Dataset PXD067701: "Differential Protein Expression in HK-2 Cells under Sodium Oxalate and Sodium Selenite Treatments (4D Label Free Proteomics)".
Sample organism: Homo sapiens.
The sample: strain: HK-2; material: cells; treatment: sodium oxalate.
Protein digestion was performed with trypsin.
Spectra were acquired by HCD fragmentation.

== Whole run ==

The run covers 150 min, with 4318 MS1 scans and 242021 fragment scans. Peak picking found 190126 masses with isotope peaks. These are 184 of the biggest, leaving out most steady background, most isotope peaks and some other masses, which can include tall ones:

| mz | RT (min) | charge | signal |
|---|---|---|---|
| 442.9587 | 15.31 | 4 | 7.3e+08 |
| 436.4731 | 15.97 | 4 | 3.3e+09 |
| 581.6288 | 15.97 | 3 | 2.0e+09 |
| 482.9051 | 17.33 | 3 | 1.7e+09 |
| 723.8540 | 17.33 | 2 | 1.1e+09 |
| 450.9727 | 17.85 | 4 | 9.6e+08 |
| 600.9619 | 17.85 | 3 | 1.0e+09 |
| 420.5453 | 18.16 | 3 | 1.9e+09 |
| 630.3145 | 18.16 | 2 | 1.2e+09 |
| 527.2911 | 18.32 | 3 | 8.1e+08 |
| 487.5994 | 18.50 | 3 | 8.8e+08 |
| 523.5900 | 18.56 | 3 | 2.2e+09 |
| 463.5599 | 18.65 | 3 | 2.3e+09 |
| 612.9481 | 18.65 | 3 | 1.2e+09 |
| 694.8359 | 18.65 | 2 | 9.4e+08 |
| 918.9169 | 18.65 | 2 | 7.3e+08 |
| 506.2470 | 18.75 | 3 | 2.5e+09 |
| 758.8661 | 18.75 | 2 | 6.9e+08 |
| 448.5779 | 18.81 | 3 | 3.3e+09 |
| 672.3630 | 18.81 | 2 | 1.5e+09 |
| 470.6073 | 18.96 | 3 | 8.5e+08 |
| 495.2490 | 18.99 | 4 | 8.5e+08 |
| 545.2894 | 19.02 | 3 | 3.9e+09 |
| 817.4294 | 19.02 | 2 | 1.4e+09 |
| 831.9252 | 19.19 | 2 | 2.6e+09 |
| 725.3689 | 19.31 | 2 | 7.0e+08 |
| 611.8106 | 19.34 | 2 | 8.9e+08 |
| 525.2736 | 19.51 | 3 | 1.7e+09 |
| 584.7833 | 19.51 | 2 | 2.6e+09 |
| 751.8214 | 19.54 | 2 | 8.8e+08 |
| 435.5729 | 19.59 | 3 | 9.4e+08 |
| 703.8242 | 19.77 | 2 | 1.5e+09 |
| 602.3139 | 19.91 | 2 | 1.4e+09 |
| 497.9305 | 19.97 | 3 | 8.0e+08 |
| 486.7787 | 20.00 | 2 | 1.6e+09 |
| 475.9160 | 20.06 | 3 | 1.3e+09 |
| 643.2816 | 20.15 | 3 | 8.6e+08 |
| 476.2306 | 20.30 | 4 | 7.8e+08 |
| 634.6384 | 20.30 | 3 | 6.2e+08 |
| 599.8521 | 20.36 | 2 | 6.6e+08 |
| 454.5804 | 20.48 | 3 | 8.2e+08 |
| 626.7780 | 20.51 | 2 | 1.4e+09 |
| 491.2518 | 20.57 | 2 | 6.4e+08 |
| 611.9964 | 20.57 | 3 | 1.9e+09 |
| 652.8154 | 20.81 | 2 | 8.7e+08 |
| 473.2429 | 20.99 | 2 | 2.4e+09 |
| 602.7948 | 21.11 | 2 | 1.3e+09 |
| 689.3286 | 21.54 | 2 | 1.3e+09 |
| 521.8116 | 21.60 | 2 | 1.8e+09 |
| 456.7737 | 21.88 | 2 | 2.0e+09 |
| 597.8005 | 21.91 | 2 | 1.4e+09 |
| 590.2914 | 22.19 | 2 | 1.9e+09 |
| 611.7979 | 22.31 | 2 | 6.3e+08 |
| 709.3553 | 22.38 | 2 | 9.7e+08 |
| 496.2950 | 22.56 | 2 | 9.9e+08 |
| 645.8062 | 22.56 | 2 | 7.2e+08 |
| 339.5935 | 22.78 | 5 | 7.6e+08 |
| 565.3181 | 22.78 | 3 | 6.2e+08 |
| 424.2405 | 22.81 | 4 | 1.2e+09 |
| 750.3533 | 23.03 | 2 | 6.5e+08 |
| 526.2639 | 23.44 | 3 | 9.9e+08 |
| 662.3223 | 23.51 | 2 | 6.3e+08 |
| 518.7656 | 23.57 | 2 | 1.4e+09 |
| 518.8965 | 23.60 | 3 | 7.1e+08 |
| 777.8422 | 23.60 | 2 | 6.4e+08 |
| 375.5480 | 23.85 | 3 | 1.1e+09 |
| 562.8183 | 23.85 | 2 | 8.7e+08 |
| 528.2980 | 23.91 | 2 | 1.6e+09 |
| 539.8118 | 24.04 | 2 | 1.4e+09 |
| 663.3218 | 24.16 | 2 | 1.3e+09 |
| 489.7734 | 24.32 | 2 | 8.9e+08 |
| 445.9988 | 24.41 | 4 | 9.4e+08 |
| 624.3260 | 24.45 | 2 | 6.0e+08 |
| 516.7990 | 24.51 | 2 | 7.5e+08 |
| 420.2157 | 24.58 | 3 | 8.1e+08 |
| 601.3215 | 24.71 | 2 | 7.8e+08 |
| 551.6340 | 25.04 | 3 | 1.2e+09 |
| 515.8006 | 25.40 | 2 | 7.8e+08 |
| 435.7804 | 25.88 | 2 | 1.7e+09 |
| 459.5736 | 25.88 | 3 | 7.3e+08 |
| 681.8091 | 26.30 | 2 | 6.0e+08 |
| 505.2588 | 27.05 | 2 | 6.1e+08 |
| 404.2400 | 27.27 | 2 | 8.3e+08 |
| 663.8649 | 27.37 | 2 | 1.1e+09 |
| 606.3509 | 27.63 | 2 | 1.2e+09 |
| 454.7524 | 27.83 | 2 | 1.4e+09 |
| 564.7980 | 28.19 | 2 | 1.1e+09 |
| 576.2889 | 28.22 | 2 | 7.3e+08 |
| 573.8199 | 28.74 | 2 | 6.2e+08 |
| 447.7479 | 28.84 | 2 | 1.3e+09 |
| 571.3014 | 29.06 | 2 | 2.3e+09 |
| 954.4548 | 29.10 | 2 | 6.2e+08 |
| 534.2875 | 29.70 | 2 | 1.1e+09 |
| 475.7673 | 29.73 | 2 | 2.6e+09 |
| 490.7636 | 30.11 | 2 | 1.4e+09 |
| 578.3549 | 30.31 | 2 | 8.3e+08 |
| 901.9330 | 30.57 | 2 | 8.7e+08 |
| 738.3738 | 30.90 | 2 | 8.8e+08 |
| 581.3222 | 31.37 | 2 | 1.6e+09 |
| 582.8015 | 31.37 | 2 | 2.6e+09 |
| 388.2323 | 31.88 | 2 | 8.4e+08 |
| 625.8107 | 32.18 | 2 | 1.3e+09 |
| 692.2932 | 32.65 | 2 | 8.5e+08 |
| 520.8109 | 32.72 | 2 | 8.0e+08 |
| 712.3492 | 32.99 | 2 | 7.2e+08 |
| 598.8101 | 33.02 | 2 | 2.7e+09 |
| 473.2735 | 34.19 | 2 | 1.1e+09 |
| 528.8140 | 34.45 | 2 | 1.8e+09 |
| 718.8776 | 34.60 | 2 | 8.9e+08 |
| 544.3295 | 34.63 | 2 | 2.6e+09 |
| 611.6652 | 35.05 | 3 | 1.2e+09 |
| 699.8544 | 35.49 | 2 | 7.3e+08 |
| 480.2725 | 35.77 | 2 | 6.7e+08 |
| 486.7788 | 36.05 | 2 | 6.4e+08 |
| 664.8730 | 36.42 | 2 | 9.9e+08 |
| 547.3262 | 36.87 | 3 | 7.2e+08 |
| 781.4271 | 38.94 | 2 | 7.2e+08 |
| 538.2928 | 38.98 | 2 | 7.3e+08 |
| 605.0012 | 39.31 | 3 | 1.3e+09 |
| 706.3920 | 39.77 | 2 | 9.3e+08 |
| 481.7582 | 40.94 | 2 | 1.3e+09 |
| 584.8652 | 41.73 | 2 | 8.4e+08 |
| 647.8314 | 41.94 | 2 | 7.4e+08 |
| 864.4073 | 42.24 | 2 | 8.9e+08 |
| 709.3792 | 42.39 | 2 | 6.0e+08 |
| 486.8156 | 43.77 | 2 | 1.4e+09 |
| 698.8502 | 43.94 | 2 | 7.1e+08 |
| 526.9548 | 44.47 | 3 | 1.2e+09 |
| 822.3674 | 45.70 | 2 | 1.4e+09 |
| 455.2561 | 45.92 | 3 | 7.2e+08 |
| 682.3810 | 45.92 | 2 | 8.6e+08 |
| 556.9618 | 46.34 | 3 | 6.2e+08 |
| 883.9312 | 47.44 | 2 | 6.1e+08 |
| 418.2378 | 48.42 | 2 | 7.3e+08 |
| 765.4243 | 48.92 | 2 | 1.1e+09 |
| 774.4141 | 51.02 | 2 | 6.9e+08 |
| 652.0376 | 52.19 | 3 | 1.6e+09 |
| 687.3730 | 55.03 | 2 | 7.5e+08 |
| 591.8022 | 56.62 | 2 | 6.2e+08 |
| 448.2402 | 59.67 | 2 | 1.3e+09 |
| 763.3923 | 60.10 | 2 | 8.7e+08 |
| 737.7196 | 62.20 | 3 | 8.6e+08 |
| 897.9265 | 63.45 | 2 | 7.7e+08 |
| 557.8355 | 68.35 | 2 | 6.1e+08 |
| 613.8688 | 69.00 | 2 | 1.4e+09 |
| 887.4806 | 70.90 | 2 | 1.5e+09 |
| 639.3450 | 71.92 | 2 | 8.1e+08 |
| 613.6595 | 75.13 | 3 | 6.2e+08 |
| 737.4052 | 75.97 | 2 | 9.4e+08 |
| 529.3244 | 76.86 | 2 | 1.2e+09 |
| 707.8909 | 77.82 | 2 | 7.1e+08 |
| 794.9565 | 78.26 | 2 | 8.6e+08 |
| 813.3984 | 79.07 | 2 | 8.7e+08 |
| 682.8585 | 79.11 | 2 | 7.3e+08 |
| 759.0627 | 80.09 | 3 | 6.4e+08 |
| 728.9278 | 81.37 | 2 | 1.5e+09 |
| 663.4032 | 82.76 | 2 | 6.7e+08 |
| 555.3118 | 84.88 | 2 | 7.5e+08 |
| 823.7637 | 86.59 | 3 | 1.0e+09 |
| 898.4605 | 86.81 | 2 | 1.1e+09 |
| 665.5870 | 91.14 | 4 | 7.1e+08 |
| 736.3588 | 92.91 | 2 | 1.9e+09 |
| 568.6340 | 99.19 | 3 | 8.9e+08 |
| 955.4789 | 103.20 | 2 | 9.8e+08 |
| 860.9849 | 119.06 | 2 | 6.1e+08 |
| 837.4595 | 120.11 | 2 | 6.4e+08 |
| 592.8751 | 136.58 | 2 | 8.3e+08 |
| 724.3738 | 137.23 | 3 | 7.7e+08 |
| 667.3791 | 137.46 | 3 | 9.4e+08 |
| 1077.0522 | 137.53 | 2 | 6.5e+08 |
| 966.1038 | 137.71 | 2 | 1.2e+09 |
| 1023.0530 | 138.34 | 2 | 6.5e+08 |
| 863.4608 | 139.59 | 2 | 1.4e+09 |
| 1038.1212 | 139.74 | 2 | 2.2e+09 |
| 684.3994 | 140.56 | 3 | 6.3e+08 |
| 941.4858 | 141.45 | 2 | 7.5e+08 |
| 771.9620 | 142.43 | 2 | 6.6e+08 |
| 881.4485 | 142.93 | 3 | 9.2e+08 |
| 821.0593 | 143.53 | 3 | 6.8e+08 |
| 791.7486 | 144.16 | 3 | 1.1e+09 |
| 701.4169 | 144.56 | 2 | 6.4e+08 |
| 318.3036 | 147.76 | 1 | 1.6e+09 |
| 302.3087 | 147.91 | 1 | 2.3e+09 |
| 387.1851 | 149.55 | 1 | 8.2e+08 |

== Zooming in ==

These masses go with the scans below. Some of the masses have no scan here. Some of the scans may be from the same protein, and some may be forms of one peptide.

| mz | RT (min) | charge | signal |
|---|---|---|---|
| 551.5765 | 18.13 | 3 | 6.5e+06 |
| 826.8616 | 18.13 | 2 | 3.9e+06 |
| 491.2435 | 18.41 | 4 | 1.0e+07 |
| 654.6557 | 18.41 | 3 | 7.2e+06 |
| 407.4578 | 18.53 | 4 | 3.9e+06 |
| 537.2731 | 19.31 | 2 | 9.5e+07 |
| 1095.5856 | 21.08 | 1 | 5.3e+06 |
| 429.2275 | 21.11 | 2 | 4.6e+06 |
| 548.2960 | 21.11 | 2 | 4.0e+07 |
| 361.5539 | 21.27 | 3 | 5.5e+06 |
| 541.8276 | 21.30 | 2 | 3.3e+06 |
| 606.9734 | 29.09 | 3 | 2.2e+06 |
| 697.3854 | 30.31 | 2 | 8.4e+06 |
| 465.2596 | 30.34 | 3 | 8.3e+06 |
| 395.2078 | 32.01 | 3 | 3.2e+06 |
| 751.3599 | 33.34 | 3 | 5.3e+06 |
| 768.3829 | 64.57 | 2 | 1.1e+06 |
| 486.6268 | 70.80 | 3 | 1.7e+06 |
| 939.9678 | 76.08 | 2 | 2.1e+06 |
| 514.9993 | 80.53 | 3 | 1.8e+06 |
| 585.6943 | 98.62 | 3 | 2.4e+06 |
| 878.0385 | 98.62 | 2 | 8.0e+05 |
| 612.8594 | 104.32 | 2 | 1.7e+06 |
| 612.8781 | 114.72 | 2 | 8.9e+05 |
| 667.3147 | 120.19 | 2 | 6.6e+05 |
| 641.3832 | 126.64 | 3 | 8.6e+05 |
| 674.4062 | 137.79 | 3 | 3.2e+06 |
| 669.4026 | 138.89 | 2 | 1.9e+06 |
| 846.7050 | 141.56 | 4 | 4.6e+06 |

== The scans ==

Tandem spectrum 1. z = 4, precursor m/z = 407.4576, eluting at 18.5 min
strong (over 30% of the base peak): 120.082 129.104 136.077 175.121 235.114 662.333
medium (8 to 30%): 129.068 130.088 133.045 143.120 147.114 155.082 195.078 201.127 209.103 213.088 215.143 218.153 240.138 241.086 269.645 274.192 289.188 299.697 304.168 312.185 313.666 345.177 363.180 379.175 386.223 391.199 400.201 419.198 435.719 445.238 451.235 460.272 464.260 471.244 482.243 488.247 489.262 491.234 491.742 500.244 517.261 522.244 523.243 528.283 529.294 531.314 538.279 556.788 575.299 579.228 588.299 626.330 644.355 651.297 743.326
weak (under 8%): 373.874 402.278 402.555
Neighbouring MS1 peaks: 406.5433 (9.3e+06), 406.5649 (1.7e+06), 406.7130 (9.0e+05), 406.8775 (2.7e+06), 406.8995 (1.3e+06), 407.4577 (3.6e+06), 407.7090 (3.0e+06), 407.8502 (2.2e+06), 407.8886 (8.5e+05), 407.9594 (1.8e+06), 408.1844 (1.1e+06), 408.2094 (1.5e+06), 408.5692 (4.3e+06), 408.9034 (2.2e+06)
Top hit: EEQKLEAHSDWVR, probability 0.99
Marked peaks: 175.121 y(1)+ | 241.086 b(2)-H2O+ | 274.192 y(2)+ | 391.199 y(6)-H2O++ | 400.201 y(6)++ | 435.719 y(7)++ | 451.235 internal LEAH | 460.272 y(3)+ | 491.234 y(8)-H2O++ | 500.244 y(8)++ | 556.788 y(9)++ | 575.299 y(4)+ | 662.333 y(5)+

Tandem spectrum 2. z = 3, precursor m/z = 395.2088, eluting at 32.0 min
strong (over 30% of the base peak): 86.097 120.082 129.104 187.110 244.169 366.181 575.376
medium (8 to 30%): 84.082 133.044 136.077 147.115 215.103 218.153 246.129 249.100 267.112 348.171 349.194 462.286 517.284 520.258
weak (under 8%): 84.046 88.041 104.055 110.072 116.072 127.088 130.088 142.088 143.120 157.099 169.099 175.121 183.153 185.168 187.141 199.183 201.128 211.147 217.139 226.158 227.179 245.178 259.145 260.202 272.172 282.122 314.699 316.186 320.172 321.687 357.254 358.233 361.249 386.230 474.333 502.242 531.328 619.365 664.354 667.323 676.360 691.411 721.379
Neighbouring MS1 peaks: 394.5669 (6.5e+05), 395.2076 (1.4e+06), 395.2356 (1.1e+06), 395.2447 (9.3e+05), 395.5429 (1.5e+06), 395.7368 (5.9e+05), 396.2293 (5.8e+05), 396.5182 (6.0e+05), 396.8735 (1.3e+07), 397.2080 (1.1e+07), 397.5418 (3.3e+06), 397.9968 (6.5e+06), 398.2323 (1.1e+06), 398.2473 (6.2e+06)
Top hit: EHVPGFC[Carbamidomethyl]LPK, probability 0.99
Marked peaks: 84.046 imm. E-H2O | 84.082 imm. K-NH3 | 86.097 imm. L/I | 110.072 imm. H | 120.082 imm. F | 129.104 y(1)-H2O+ | 130.088 y(1)-NH3+ | 133.044 imm. C(cam) | 147.115 y(1)+ | 183.153 internal LP-CO | 211.147 internal LP | 226.158 y(2)-H2O+ | 244.169 y(2)+ | 249.100 b(2)-H2O+ | 259.145 y(4)++ | 267.112 b(2)+ | 348.171 b(3)-H2O+ | 357.254 y(3)+ | 366.181 b(3)+ | 502.242 b(5)-H2O+ | 517.284 y(4)+ | 520.258 b(5)+ | 664.354 y(5)+ | 667.323 b(6)+ | 721.379 y(6)+

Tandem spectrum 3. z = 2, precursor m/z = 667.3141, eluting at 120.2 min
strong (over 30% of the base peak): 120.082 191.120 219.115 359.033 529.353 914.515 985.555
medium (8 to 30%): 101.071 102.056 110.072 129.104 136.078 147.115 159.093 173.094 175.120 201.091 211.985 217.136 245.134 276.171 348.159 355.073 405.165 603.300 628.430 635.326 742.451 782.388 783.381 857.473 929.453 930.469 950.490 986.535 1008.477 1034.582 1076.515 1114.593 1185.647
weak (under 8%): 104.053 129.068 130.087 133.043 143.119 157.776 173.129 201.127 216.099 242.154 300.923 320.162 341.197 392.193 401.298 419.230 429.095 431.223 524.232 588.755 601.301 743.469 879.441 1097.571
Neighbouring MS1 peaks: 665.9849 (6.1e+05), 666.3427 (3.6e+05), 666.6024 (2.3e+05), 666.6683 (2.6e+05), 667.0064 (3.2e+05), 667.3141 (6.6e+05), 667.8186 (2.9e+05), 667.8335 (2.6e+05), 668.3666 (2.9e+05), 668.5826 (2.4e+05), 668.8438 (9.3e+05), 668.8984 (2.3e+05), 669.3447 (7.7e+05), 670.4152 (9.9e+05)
Top hit: C[Carbamidomethyl]PFFFPFDTR, probability 0.99
Marked peaks: 120.082 imm. F | 133.043 a(1)+ | 175.120 y(1)+ | 276.171 y(2)+ | 405.165 b(3)+ | 635.326 y(5)+ | 782.388 y(6)+ | 929.453 y(7)+ | 1076.515 y(8)+

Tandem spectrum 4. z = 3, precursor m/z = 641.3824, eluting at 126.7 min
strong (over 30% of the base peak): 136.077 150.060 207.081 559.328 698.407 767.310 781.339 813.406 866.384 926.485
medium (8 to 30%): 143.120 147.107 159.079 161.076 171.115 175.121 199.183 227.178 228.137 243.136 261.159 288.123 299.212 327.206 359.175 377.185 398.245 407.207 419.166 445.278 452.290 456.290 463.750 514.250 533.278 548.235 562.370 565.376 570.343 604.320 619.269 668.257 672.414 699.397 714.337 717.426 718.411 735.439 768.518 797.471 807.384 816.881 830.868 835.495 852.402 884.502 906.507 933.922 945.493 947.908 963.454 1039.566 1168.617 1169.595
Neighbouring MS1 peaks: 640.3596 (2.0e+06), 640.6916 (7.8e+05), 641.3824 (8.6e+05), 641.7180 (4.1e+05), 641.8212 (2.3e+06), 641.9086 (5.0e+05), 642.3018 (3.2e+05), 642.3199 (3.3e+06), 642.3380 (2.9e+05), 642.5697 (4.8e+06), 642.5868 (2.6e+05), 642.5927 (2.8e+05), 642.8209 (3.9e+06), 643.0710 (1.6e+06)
Top hit: LPQLISTITASVQNPALR, probability 0.90
Marked peaks: 175.121 y(1)+ | 452.290 b(4)+ | 456.290 y(4)+ | 565.376 b(5)+ | 570.343 y(5)+ | 698.407 y(6)+ | 735.439 b(7)-H2O+ | 797.471 y(7)+ | 884.502 y(8)+ | 1039.566 y(10)-NH3+

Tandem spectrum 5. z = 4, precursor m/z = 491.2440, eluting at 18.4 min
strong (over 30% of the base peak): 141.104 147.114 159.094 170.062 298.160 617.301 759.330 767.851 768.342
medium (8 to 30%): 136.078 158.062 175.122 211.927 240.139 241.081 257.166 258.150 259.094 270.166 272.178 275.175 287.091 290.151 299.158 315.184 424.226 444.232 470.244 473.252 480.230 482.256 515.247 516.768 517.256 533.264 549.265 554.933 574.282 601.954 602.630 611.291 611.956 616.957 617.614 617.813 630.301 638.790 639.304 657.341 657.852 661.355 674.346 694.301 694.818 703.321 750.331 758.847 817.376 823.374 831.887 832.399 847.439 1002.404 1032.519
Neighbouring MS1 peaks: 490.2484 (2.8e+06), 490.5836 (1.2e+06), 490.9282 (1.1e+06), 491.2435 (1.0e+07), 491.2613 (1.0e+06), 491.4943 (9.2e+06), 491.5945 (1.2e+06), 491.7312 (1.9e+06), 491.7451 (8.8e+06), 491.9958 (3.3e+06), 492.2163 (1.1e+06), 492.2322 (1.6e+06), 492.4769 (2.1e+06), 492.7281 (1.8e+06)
Top hit: LWKEEEDGQWKEEQK, probability 0.99
Marked peaks: 147.114 y(1)+ | 159.094 imm. W | 258.150 y(2)-NH3+ | 259.094 internal EE | 272.178 a(2)+ | 275.175 y(2)+ | 315.184 internal WK | 424.226 y(6)++ | 444.232 internal WKE | 515.247 y(4)-H2O+ | 516.768 y(8)++ | 533.264 y(4)+ | 549.265 b(9)-H2O++ | 554.933 y(13)+++ | 574.282 y(9)++ | 616.957 y(14)+++ | 638.790 y(10)++ | 661.355 y(5)+ | 694.818 y(11)-NH3++ | 703.321 y(11)++ | 758.847 y(12)-H2O++ | 759.330 y(12)-NH3++ | 767.851 y(12)++ | 823.374 y(13)-NH3++ | 831.887 y(13)++ | 847.439 y(6)+ | 1032.519 y(8)+

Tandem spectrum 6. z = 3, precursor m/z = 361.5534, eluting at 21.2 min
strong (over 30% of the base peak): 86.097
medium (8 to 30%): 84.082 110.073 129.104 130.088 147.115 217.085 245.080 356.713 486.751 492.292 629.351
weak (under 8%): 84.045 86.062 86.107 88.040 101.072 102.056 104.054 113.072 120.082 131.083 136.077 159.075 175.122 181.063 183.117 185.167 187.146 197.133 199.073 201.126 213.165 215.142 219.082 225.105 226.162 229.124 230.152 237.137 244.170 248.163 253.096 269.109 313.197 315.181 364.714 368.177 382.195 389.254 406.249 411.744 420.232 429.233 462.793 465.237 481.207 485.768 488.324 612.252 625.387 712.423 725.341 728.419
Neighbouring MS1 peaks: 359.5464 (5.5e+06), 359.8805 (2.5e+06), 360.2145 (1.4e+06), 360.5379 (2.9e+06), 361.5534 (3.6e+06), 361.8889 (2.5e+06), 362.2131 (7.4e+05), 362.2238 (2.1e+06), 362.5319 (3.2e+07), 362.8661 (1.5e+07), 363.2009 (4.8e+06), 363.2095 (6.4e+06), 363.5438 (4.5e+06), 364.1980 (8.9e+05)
Top hit: GTLVSHVTLR, probability 0.90
Marked peaks: 86.097 imm. L/I | 110.073 imm. H | 131.083 a(2)+ | 159.075 b(2)+ | 175.122 y(1)+ | 244.170 a(3)+ | 313.197 y(5)++ | 356.713 y(6)++ | 389.254 y(3)+ | 406.249 y(7)++ | 462.793 y(8)++ | 488.324 y(4)+ | 625.387 y(5)+ | 712.423 y(6)+

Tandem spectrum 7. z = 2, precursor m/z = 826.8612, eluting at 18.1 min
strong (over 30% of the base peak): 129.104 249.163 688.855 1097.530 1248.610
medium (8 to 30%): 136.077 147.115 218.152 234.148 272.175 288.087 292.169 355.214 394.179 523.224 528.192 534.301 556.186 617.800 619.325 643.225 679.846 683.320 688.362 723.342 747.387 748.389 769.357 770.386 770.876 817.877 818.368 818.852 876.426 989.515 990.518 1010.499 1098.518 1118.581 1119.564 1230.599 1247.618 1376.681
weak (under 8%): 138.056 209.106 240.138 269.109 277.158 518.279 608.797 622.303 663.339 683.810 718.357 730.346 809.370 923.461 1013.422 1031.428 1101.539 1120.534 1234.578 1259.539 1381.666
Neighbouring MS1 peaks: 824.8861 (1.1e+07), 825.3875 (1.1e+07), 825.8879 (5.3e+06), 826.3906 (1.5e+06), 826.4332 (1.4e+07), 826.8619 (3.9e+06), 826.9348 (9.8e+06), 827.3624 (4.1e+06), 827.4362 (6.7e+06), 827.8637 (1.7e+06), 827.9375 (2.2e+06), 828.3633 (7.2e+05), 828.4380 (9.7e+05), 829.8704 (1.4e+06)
Top hit: DGDMHSSSLTVEC[Carbamidomethyl]SK, probability 0.99
Marked peaks: 129.104 y(1)-H2O+ | 147.115 y(1)+ | 234.148 y(2)+ | 288.087 b(3)+ | 394.179 y(3)+ | 523.224 y(4)+ | 528.192 a(5)+ | 556.186 b(5)+ | 608.797 y(11)-H2O++ | 617.800 y(11)++ | 622.303 y(5)+ | 643.225 b(6)+ | 683.320 y(12)++ | 723.342 y(6)+ | 769.357 y(14)++ | 923.461 y(8)+ | 1010.499 y(9)+ | 1013.422 b(10)-H2O+ | 1031.428 b(10)+ | 1097.530 y(10)+ | 1234.578 y(11)+ | 1259.539 b(12)+

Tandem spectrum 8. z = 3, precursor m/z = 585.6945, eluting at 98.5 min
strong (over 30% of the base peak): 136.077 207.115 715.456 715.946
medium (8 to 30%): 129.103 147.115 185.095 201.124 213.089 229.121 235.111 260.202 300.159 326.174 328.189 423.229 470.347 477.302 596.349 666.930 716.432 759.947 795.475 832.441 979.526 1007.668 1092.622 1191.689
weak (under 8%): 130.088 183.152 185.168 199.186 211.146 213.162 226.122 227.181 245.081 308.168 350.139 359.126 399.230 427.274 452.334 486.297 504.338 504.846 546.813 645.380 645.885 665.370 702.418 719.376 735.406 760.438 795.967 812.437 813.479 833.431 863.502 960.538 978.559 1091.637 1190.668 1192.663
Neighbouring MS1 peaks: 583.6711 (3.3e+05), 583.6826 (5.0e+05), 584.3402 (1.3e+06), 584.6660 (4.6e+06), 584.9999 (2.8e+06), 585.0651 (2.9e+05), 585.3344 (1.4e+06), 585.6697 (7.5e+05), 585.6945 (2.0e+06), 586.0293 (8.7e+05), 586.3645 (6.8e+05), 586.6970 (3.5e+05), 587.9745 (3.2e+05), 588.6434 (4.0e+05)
Top hit: DPLPPLDPQAIKPILK, probability 0.90
Marked peaks: 129.103 y(1)-H2O+ | 130.088 y(1)-NH3+ | 147.115 y(1)+ | 185.095 a(2)+ | 213.089 b(2)+ | 260.202 y(2)+ | 308.168 b(3)-H2O+ | 326.174 b(3)+ | 423.229 b(4)+ | 470.347 y(4)+ | 477.302 y(13)+++ | 504.338 y(9)++ | 666.930 y(12)++ | 715.456 y(13)++ | 795.967 b(15)-H2O++ | 1007.668 y(9)+

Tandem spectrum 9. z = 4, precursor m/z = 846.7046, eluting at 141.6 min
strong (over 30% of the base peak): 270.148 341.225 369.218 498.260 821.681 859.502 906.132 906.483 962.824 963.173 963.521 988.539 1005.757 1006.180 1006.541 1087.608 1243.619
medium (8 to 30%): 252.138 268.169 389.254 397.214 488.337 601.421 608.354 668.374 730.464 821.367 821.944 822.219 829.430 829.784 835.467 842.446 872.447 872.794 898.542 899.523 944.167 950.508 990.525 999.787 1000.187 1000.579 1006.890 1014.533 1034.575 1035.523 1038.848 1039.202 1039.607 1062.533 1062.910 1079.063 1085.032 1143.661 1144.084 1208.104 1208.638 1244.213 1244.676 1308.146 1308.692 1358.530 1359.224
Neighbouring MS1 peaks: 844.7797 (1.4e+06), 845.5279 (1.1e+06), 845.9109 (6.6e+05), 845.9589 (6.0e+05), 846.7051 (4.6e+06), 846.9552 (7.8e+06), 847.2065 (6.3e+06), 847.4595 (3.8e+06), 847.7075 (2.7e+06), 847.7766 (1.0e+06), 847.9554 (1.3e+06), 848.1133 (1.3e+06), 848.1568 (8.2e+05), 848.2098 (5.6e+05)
Top hit: TPAVEGLTEAEEEELRAELTKVEEEIVTLR, probability 0.90
Marked peaks: 252.138 b(3)-H2O+ | 268.169 internal PAV | 270.148 b(3)+ | 369.218 b(4)+ | 389.254 y(3)+ | 397.214 internal PAVE | 498.260 b(5)+ | 608.354 y(10)++ | 668.374 b(7)+ | 730.464 y(6)+ | 829.430 y(21)+++ | 842.446 precursor-NH3++++ | 859.502 y(7)+ | 872.447 y(22)+++ | 906.132 y(23)+++ | 962.824 y(25)+++ | 988.539 y(8)+ | 1062.533 y(28)+++ | 1085.032 b(20)++ | 1087.608 y(9)+

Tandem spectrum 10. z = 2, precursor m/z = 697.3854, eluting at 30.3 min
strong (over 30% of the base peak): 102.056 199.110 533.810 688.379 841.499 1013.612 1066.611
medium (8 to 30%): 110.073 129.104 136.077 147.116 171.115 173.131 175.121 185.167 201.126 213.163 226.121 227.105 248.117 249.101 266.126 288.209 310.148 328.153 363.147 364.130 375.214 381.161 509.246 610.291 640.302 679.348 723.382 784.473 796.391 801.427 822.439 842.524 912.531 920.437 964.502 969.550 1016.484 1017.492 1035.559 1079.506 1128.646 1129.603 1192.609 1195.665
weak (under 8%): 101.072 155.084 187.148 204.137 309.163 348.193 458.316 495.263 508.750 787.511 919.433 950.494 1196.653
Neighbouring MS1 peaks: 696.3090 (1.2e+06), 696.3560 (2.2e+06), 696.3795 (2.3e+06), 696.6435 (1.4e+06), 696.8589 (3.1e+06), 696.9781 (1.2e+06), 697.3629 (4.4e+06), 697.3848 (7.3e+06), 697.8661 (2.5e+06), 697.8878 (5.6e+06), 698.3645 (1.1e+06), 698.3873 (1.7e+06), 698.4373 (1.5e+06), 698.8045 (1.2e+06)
Top hit: TPEPGAGPTQGLLR, probability 0.99
Marked peaks: 101.072 imm. Q | 102.056 imm. E | 155.084 internal PG | 171.115 a(2)+ | 175.121 y(1)+ | 199.110 b(2)+ | 226.121 internal PGA | 227.105 internal PE | 288.209 y(2)+ | 310.148 b(3)-H2O+ | 328.153 b(3)+ | 458.316 y(4)+ | 533.810 y(11)++ | 610.291 b(7)+ | 688.379 precursor-H2O++ | 784.473 y(7)+ | 841.499 y(8)+ | 912.531 y(9)+ | 919.433 b(10)-NH3+ | 969.550 y(10)+ | 1066.611 y(11)+ | 1195.665 y(12)+

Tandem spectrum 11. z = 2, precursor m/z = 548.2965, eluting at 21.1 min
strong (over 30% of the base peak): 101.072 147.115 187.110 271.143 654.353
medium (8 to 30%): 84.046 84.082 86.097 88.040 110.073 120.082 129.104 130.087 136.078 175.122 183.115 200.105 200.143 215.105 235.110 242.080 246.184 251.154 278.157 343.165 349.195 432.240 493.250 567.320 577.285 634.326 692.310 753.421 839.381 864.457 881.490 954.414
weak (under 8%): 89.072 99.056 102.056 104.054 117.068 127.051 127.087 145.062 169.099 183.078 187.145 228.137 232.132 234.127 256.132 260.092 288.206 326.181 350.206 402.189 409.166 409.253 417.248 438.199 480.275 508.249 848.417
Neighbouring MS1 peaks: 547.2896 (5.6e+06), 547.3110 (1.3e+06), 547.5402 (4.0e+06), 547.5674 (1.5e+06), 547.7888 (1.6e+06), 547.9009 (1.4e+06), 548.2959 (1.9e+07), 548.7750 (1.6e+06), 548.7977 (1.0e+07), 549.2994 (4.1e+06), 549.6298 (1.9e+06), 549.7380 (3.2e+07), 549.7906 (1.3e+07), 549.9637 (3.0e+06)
Top hit: DVQVSSAYVK, probability 0.99
Marked peaks: 84.046 imm. Q-NH3 | 84.082 imm. K-NH3 | 88.040 a(1)+ | 101.072 imm. Q | 129.104 y(1)-H2O+ | 130.087 y(1)-NH3+ | 136.078 imm. Y | 147.115 y(1)+ | 187.110 a(2)+ | 215.105 b(2)+ | 246.184 y(2)+ | 343.165 b(3)+ | 409.253 y(3)+ | 432.240 y(8)-H2O++ | 567.320 y(5)+ | 654.353 y(6)+ | 753.421 y(7)+ | 864.457 y(8)-NH3+ | 881.490 y(8)+

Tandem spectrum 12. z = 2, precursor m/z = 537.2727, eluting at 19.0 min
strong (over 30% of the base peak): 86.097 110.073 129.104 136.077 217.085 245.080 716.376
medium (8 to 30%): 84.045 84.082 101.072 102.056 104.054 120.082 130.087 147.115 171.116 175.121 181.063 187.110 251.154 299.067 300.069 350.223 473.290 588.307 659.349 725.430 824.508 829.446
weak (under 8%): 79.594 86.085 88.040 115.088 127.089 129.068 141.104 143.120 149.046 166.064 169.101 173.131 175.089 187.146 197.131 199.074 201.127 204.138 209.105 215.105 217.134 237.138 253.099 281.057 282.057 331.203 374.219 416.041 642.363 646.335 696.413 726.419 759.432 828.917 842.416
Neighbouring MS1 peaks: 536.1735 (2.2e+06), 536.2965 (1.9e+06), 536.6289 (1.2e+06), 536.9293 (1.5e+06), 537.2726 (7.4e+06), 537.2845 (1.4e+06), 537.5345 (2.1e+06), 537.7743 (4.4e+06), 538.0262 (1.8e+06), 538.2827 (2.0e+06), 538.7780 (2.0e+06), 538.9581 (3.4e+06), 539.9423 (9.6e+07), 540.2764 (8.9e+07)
Top hit: DEIGADVQAR, probability 0.99
Marked peaks: 84.045 imm. E-H2O | 86.097 imm. L/I | 88.040 a(1)+ | 101.072 imm. Q | 102.056 imm. E | 129.068 internal GA | 143.120 internal IG-CO | 171.116 internal IG | 175.121 y(1)+ | 187.110 internal DV-CO | 215.105 internal DV | 217.085 a(2)+ | 245.080 b(2)+ | 374.219 y(3)+ | 473.290 y(4)+ | 588.307 y(5)+ | 659.349 y(6)+ | 716.376 y(7)+

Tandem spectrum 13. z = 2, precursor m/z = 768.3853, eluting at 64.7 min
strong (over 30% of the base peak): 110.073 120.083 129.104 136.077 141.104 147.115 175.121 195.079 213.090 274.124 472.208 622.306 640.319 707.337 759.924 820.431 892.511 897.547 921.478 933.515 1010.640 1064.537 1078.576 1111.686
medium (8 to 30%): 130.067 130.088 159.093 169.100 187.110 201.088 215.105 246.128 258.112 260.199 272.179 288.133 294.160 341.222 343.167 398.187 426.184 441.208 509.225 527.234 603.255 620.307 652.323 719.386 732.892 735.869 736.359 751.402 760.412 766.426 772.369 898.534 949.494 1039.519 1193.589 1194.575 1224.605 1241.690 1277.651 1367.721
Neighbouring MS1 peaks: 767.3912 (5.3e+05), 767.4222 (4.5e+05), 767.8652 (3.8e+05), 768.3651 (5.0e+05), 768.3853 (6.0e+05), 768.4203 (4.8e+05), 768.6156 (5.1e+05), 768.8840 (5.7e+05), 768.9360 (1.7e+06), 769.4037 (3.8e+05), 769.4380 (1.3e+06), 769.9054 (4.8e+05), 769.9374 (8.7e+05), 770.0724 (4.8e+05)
Top hit: DVQEMILSSATADR, probability 0.99
Marked peaks: 175.121 y(1)+ | 187.110 a(2)+ | 215.105 b(2)+ | 343.167 b(3)+ | 472.208 b(4)+ | 603.255 b(5)+ | 620.307 y(6)+ | 652.323 y(12)-H2O++ | 707.337 y(7)+ | 820.431 y(8)+ | 933.515 y(9)+ | 1064.537 y(10)+ | 1193.589 y(11)+

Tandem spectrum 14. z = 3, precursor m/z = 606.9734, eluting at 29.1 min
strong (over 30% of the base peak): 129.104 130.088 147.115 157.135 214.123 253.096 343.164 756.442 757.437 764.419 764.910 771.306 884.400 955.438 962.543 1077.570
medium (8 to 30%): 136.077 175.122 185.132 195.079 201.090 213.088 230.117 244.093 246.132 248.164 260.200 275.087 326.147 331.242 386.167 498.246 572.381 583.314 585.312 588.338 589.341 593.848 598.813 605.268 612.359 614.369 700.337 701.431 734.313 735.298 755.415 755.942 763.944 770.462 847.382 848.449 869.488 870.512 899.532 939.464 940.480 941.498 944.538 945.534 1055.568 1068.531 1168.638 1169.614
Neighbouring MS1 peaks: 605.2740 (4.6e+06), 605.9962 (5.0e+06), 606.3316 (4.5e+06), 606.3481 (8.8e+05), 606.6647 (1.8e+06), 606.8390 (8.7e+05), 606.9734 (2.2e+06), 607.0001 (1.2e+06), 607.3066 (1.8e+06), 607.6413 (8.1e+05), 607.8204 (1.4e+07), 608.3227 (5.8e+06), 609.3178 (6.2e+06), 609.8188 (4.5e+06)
Top hit: TQNC[Carbamidomethyl]FLNSEIHQVTK, probability 0.90
Marked peaks: 129.104 y(1)-H2O+ | 130.088 y(1)-NH3+ | 147.115 y(1)+ | 213.088 b(2)-NH3+ | 230.117 b(2)+ | 248.164 y(2)+ | 326.147 b(3)-H2O+ | 612.359 y(5)+ | 941.498 y(8)+ | 1055.568 y(9)+ | 1168.638 y(10)+

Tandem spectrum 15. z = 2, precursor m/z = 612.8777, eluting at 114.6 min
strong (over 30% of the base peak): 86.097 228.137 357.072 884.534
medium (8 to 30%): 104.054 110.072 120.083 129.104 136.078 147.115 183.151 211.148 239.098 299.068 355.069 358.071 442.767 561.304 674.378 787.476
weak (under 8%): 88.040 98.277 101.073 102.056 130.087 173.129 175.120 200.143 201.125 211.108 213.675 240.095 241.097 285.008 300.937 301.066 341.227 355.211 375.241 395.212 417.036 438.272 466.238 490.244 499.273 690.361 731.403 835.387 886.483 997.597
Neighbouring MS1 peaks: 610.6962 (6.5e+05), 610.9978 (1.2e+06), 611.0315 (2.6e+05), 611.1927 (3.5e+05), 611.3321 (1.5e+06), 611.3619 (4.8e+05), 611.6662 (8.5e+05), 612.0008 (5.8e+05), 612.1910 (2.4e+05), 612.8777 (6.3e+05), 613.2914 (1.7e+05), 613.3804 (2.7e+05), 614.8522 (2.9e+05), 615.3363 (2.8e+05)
Top hit: LNIPLLADVTR, probability 0.99
Marked peaks: 86.097 imm. L/I | 88.040 imm. D | 173.129 internal VT-CO | 175.120 y(1)+ | 183.151 internal IP-CO | 200.143 a(2)+ | 201.125 internal VT | 211.108 b(2)-NH3+ | 211.148 internal IP | 228.137 b(2)+ | 341.227 b(3)+ | 375.241 y(3)+ | 438.272 b(4)+ | 442.767 y(8)++ | 561.304 y(5)+ | 674.378 y(6)+ | 787.476 y(7)+ | 884.534 y(8)+ | 997.597 y(9)+

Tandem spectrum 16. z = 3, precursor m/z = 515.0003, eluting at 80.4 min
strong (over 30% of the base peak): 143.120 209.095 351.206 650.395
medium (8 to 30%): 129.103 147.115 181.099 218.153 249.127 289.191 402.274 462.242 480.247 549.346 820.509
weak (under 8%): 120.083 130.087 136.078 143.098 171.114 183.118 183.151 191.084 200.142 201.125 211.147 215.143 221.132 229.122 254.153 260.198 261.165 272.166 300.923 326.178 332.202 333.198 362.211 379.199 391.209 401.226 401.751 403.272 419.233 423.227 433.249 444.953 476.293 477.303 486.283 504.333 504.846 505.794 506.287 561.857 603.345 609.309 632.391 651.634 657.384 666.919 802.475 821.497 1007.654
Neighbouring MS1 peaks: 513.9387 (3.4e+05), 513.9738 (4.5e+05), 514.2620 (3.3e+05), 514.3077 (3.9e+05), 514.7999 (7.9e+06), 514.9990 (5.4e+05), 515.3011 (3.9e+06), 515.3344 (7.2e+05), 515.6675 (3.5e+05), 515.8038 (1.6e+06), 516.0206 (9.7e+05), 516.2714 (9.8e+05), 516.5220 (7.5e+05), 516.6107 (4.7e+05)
Compared with scan 8, the neutral mass is about 212.08 Da lighter. The peaks in common include that scan's y(1)+, y(2)+, y(9)+, y(9)++ and y(12)++. Shifted by that mass: that scan's b(4)+ to 211.147 (b(2)+ here).
Top hit: LPPLDPQAIKPILK, probability 0.50; alternatively something unlisted, probability 0.50
Marked peaks: 129.103 y(1)-H2O+ | 130.087 y(1)-NH3+ | 147.115 y(1)+ | 183.151 a(2)+ | 211.147 b(2)+ | 260.198 y(2)+ | 403.272 b(4)-H2O+ | 504.333 y(9)++ | 561.857 y(10)++ | 666.919 y(12)++ | 1007.654 y(9)+

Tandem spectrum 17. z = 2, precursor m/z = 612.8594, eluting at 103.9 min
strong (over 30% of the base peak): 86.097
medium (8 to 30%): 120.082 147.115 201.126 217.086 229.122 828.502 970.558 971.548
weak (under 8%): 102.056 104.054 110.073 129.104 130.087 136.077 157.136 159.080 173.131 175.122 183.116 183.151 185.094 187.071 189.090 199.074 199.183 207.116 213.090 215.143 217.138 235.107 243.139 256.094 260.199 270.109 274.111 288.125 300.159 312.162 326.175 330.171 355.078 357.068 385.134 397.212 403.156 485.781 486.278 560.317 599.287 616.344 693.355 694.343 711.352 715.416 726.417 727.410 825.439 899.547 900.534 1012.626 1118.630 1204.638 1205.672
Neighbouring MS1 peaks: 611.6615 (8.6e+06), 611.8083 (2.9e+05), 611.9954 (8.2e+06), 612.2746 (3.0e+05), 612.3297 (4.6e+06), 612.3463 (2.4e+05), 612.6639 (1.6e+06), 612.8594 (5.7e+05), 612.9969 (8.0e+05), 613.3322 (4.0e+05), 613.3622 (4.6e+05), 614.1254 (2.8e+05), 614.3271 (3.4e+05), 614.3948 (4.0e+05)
Top hit: DPLALVQAIER, probability 0.99
Marked peaks: 86.097 imm. L/I | 102.056 imm. E | 175.122 y(1)+ | 185.094 a(2)+ | 213.090 b(2)+ | 300.159 y(5)-NH3++ | 326.175 b(3)+ | 397.212 b(4)+ | 616.344 y(5)+ | 715.416 y(6)+ | 828.502 y(7)+ | 899.547 y(8)+ | 1012.626 y(9)+

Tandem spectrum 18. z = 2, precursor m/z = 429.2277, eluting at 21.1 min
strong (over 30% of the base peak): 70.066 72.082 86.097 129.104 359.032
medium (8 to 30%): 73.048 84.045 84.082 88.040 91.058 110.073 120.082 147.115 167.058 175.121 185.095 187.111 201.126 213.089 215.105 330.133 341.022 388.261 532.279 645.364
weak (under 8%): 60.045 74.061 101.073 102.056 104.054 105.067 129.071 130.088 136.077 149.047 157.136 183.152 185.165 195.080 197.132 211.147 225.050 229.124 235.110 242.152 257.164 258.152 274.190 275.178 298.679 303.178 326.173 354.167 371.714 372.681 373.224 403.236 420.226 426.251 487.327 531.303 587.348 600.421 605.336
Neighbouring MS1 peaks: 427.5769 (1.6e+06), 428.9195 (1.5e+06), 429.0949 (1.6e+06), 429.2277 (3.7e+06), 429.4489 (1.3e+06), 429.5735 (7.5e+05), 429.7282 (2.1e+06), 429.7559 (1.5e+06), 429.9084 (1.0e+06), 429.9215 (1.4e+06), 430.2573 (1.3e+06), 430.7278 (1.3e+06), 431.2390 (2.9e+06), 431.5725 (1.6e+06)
Top hit: DPLEEVR, probability 0.90
Marked peaks: 70.066 imm. P | 72.082 imm. V | 84.045 imm. E-H2O | 86.097 imm. L/I | 88.040 a(1)+ | 102.056 imm. E | 175.121 y(1)+ | 185.095 a(2)+ | 195.080 b(2)-H2O+ | 213.089 b(2)+ | 257.164 y(2)-NH3+ | 274.190 y(2)+ | 326.173 b(3)+ | 371.714 y(6)++ | 403.236 y(3)+ | 420.226 precursor-H2O++ | 532.279 y(4)+ | 645.364 y(5)+

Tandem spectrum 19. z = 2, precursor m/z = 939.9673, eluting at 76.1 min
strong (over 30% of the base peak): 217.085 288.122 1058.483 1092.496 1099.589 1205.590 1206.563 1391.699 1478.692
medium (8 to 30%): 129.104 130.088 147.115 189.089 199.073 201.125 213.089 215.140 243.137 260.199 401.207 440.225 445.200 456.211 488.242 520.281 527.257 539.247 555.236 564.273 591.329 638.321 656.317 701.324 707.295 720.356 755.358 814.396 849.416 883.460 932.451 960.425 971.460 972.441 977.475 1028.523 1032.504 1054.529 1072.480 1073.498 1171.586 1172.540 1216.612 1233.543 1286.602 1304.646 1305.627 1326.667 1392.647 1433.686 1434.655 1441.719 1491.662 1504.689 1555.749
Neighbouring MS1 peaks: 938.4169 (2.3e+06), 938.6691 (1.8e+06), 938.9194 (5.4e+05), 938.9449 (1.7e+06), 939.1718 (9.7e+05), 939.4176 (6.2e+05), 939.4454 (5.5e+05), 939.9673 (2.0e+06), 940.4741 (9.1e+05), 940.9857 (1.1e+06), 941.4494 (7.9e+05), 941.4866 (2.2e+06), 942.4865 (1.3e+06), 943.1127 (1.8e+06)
Top hit: SEALSSVLDQEEAMEIK, probability 0.99
Marked peaks: 129.104 y(1)-H2O+ | 130.088 y(1)-NH3+ | 147.115 y(1)+ | 189.089 a(2)+ | 199.073 b(2)-H2O+ | 201.125 internal LS | 215.140 internal EI-CO | 217.085 b(2)+ | 243.137 internal EI | 260.199 y(2)+ | 288.122 b(3)+ | 401.207 b(4)+ | 488.242 b(5)+ | 520.281 y(4)+ | 591.329 y(5)+ | 656.317 b(7)-H2O+ | 720.356 y(6)+ | 849.416 y(7)+ | 960.425 y(8)-NH3+ | 977.475 y(8)+ | 1092.496 y(9)+ | 1205.590 y(10)+ | 1304.646 y(11)+ | 1391.699 y(12)+ | 1478.692 y(13)+

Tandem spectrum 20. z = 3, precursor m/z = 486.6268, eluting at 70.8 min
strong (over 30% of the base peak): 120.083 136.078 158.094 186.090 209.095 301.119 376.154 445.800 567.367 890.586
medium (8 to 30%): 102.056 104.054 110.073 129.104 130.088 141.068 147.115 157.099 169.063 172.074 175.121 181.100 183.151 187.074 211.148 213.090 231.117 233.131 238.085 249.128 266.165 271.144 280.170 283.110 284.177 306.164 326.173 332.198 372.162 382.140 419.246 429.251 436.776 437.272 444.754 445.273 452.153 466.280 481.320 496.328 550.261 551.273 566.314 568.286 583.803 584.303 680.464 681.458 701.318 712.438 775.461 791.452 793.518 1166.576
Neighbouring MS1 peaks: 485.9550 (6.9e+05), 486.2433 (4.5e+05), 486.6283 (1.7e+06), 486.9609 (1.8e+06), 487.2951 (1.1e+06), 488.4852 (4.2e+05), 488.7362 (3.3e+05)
Top hit: EPVGNAPLLALVHK, probability 0.99
Marked peaks: 102.056 a(1)+ | 110.073 imm. H | 129.104 y(1)-H2O+ | 130.088 y(1)-NH3+ | 147.115 y(1)+ | 209.095 b(2)-H2O+ | 266.165 y(2)-H2O+ | 271.144 internal VGN | 284.177 y(2)+ | 326.173 b(3)+ | 445.800 y(8)++ | 481.320 y(9)++ | 496.328 y(4)+ | 550.261 b(6)-H2O+ | 567.367 y(5)+ | 568.286 b(6)+ | 680.464 y(6)+ | 793.518 y(7)+ | 890.586 y(8)+

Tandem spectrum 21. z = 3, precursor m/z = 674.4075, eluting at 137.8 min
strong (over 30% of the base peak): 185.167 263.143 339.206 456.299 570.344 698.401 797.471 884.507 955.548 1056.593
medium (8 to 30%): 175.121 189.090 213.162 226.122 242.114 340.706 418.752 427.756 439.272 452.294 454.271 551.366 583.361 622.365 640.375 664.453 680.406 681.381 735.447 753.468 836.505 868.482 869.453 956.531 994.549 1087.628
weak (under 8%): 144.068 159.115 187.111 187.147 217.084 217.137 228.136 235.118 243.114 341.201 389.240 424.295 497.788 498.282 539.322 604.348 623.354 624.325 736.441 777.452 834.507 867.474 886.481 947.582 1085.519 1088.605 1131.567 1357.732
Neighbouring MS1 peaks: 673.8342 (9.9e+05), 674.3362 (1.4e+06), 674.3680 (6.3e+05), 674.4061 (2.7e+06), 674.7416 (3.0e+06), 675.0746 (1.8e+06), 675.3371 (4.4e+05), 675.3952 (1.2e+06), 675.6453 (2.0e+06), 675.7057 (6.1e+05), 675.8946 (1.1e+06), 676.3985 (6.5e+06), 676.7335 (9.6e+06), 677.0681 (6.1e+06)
Relative to scan 4, the neutral mass is about 99.08 Da heavier. The peaks in common include that scan's y(1)+, y(4)+, y(5)+, y(6)+, y(7)+ and y(8)+. Moved by the same mass: that scan's b(4)+ to 551.366 (b(5)+ here), b(5)+ to 664.453 (b(6)+ here).
Top hit: VLPQLISTITASVQNPALR, probability 0.99
Marked peaks: 159.115 internal SV-CO | 175.121 y(1)+ | 185.167 a(2)+ | 187.111 internal SV | 189.090 internal ST | 213.162 b(2)+ | 226.122 internal PQ | 228.136 internal VQ | 243.114 internal QN | 339.206 internal LPQ | 439.272 y(4)-NH3+ | 452.294 internal LPQL | 456.299 y(4)+ | 539.322 internal PQLIS | 551.366 b(5)+ | 570.344 y(5)+ | 640.375 internal PQLIST | 664.453 b(6)+ | 681.381 y(6)-NH3+ | 698.401 y(6)+ | 797.471 y(7)+ | 834.507 b(8)-H2O+ | 867.474 y(8)-NH3+ | 884.507 y(8)+ | 955.548 y(9)+ | 1056.593 y(10)+

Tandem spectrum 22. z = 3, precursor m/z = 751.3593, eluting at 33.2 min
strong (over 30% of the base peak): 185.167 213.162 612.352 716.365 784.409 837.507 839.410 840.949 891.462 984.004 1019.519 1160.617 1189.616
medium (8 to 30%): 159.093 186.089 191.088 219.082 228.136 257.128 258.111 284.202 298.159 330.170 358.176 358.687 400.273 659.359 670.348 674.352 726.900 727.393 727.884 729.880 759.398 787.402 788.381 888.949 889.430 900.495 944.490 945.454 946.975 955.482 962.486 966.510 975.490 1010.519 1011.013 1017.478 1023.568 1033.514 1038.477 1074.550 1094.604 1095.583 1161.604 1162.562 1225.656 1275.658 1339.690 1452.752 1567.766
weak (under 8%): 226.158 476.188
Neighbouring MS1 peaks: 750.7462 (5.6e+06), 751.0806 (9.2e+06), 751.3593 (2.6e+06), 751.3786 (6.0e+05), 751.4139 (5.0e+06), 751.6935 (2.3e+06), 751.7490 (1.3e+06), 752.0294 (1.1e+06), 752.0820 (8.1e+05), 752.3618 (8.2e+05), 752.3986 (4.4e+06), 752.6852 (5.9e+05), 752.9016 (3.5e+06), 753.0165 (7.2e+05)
Top hit: SMEQVC[Carbamidomethyl]GGDKPYIAPSDLER, probability 0.90
Marked peaks: 191.088 a(2)+ | 219.082 b(2)+ | 358.687 y(6)++ | 476.188 b(4)+ | 716.365 y(6)+ | 759.398 y(14)++ | 787.402 y(7)+ | 839.410 y(15)++ | 888.949 y(16)++ | 900.495 y(8)+ | 1017.478 y(18)++ | 1160.617 y(10)+
Probable second peptide in the scan: VLAGQTLDINMAGEPKPDRPK (3+), giving 213.162 b(2)+ | 284.202 b(3)+ | 400.273 y(3)+ | 612.352 y(5)+ | 837.507 y(7)+ | 1023.568 y(9)+ | 1094.604 y(10)+ | 1225.656 y(11)+ | 1339.690 y(12)+

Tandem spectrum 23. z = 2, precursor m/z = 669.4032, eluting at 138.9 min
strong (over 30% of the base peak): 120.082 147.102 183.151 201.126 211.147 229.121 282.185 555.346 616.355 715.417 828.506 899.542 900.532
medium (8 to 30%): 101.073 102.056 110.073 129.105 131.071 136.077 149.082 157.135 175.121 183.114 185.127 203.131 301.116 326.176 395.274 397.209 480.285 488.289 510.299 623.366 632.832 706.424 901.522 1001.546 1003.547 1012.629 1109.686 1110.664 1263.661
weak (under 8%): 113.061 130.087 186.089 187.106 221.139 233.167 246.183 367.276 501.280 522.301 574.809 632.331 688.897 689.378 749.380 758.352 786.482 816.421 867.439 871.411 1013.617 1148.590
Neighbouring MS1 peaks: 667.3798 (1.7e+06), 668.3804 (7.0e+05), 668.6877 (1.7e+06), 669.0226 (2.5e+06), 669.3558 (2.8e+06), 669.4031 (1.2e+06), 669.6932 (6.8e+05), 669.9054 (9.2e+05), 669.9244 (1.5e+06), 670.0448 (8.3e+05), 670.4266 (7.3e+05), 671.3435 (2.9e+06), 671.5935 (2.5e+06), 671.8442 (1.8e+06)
Compared with scan 17, the neutral mass is about 113.09 Da heavier. Recurring here: that scan's y(1)+, y(5)+, y(6)+, y(7)+, y(8)+ and y(9)+. Moved by the same mass: scan 17's b(2)+ to 326.176 (b(3)+ here), b(4)+ to 510.299 (b(5)+ here).
Top hit: IDPLALVQAIER, probability 0.99
Marked peaks: 101.073 imm. Q | 102.056 imm. E | 175.121 y(1)+ | 201.126 a(2)+ | 229.121 b(2)+ | 282.185 internal PLA | 326.176 b(3)+ | 488.289 y(4)+ | 510.299 b(5)+ | 555.346 y(10)++ | 616.355 y(5)+ | 715.417 y(6)+ | 828.506 y(7)+ | 899.542 y(8)+ | 1012.629 y(9)+ | 1109.686 y(10)+

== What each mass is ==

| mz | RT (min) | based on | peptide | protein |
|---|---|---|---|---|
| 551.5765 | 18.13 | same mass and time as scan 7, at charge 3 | DGDMHSSSLTVEC[Carbamidomethyl]SK | TP53BP1 |
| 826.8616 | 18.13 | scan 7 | DGDMHSSSLTVEC[Carbamidomethyl]SK | TP53BP1 |
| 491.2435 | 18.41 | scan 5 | LWKEEEDGQWKEEQK | SEC13 |
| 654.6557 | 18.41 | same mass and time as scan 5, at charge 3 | LWKEEEDGQWKEEQK | SEC13 |
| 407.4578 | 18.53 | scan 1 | EEQKLEAHSDWVR | SEC13 |
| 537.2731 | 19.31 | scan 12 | DEIGADVQAR | PYCR2 |
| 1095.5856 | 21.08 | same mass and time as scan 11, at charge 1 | DVQVSSAYVK | TPD52L2 |
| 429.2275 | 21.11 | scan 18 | DPLEEVR | GCN1 |
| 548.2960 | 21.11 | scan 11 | DVQVSSAYVK | TPD52L2 |
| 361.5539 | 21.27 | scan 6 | GTLVSHVTLR | GCN1 |
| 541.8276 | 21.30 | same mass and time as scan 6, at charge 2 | GTLVSHVTLR | GCN1 |
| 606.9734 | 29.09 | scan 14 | TQNC[Carbamidomethyl]FLNSEIHQVTK | TBC1D2 |
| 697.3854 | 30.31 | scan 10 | TPEPGAGPTQGLLR | GATAD2A |
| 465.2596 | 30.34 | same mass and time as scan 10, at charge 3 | TPEPGAGPTQGLLR | GATAD2A |
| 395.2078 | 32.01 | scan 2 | EHVPGFC[Carbamidomethyl]LPK | GCN1 |
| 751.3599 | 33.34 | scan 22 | SMEQVC[Carbamidomethyl]GGDKPYIAPSDLER | ATL2 |
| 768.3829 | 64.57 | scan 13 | DVQEMILSSATADR | GCN1 |
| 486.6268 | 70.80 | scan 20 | EPVGNAPLLALVHK | TRIP12 |
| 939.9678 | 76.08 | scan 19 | SEALSSVLDQEEAMEIK | TP53BP1 |
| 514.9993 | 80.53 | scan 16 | LPPLDPQAIKPILK (uncertain) | GCN1, if the peptide is right |
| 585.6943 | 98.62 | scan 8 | DPLPPLDPQAIKPILK | GCN1 |
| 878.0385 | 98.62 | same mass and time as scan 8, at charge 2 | DPLPPLDPQAIKPILK | GCN1 |
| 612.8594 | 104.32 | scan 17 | DPLALVQAIER | TRIP12 |
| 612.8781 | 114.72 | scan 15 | LNIPLLADVTR | PRDX2 |
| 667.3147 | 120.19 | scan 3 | C[Carbamidomethyl]PFFFPFDTR | TRIP12 |
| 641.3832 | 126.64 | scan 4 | LPQLISTITASVQNPALR | GCN1 |
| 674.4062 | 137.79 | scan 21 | VLPQLISTITASVQNPALR | GCN1 |
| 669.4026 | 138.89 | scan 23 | IDPLALVQAIER | TRIP12 |
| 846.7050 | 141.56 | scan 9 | TPAVEGLTEAEEEELRAELTKVEEEIVTLR | TPD52L2 |

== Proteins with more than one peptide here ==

- Scans 1 and 5: 2 peptides of Protein SEC13 homolog (SEC13, P55735). These scans cover residues 193-216 of its 322 residues.
- Scans 2, 4, 6, 8, 13, 18 and 21: 7 peptides of Stalled ribosome sensor GCN1 (GCN1, Q92616). These scans cover residues 738-756, 917-926, 2016-2022, 2249-2258, 2508-2521 and 2580-2595 of its 2671 residues. Scan 16 may belong here too.
- Scans 3, 17, 20 and 23: 4 peptides of E3 ubiquitin-protein ligase TRIP12 (TRIP12, Q14669). These scans cover residues 1208-1221, 1289-1300 and 1538-1547 of its 1992 residues.
- Scans 7 and 19: 2 peptides of TP53-binding protein 1 (TP53BP1, Q12888). These scans cover residues 477-491 and 635-651 of its 1972 residues.
- Scans 9 and 11: 2 peptides of Tumor protein D54 (TPD52L2, O43399). These scans cover residues 35-64 and 99-108 of its 206 residues.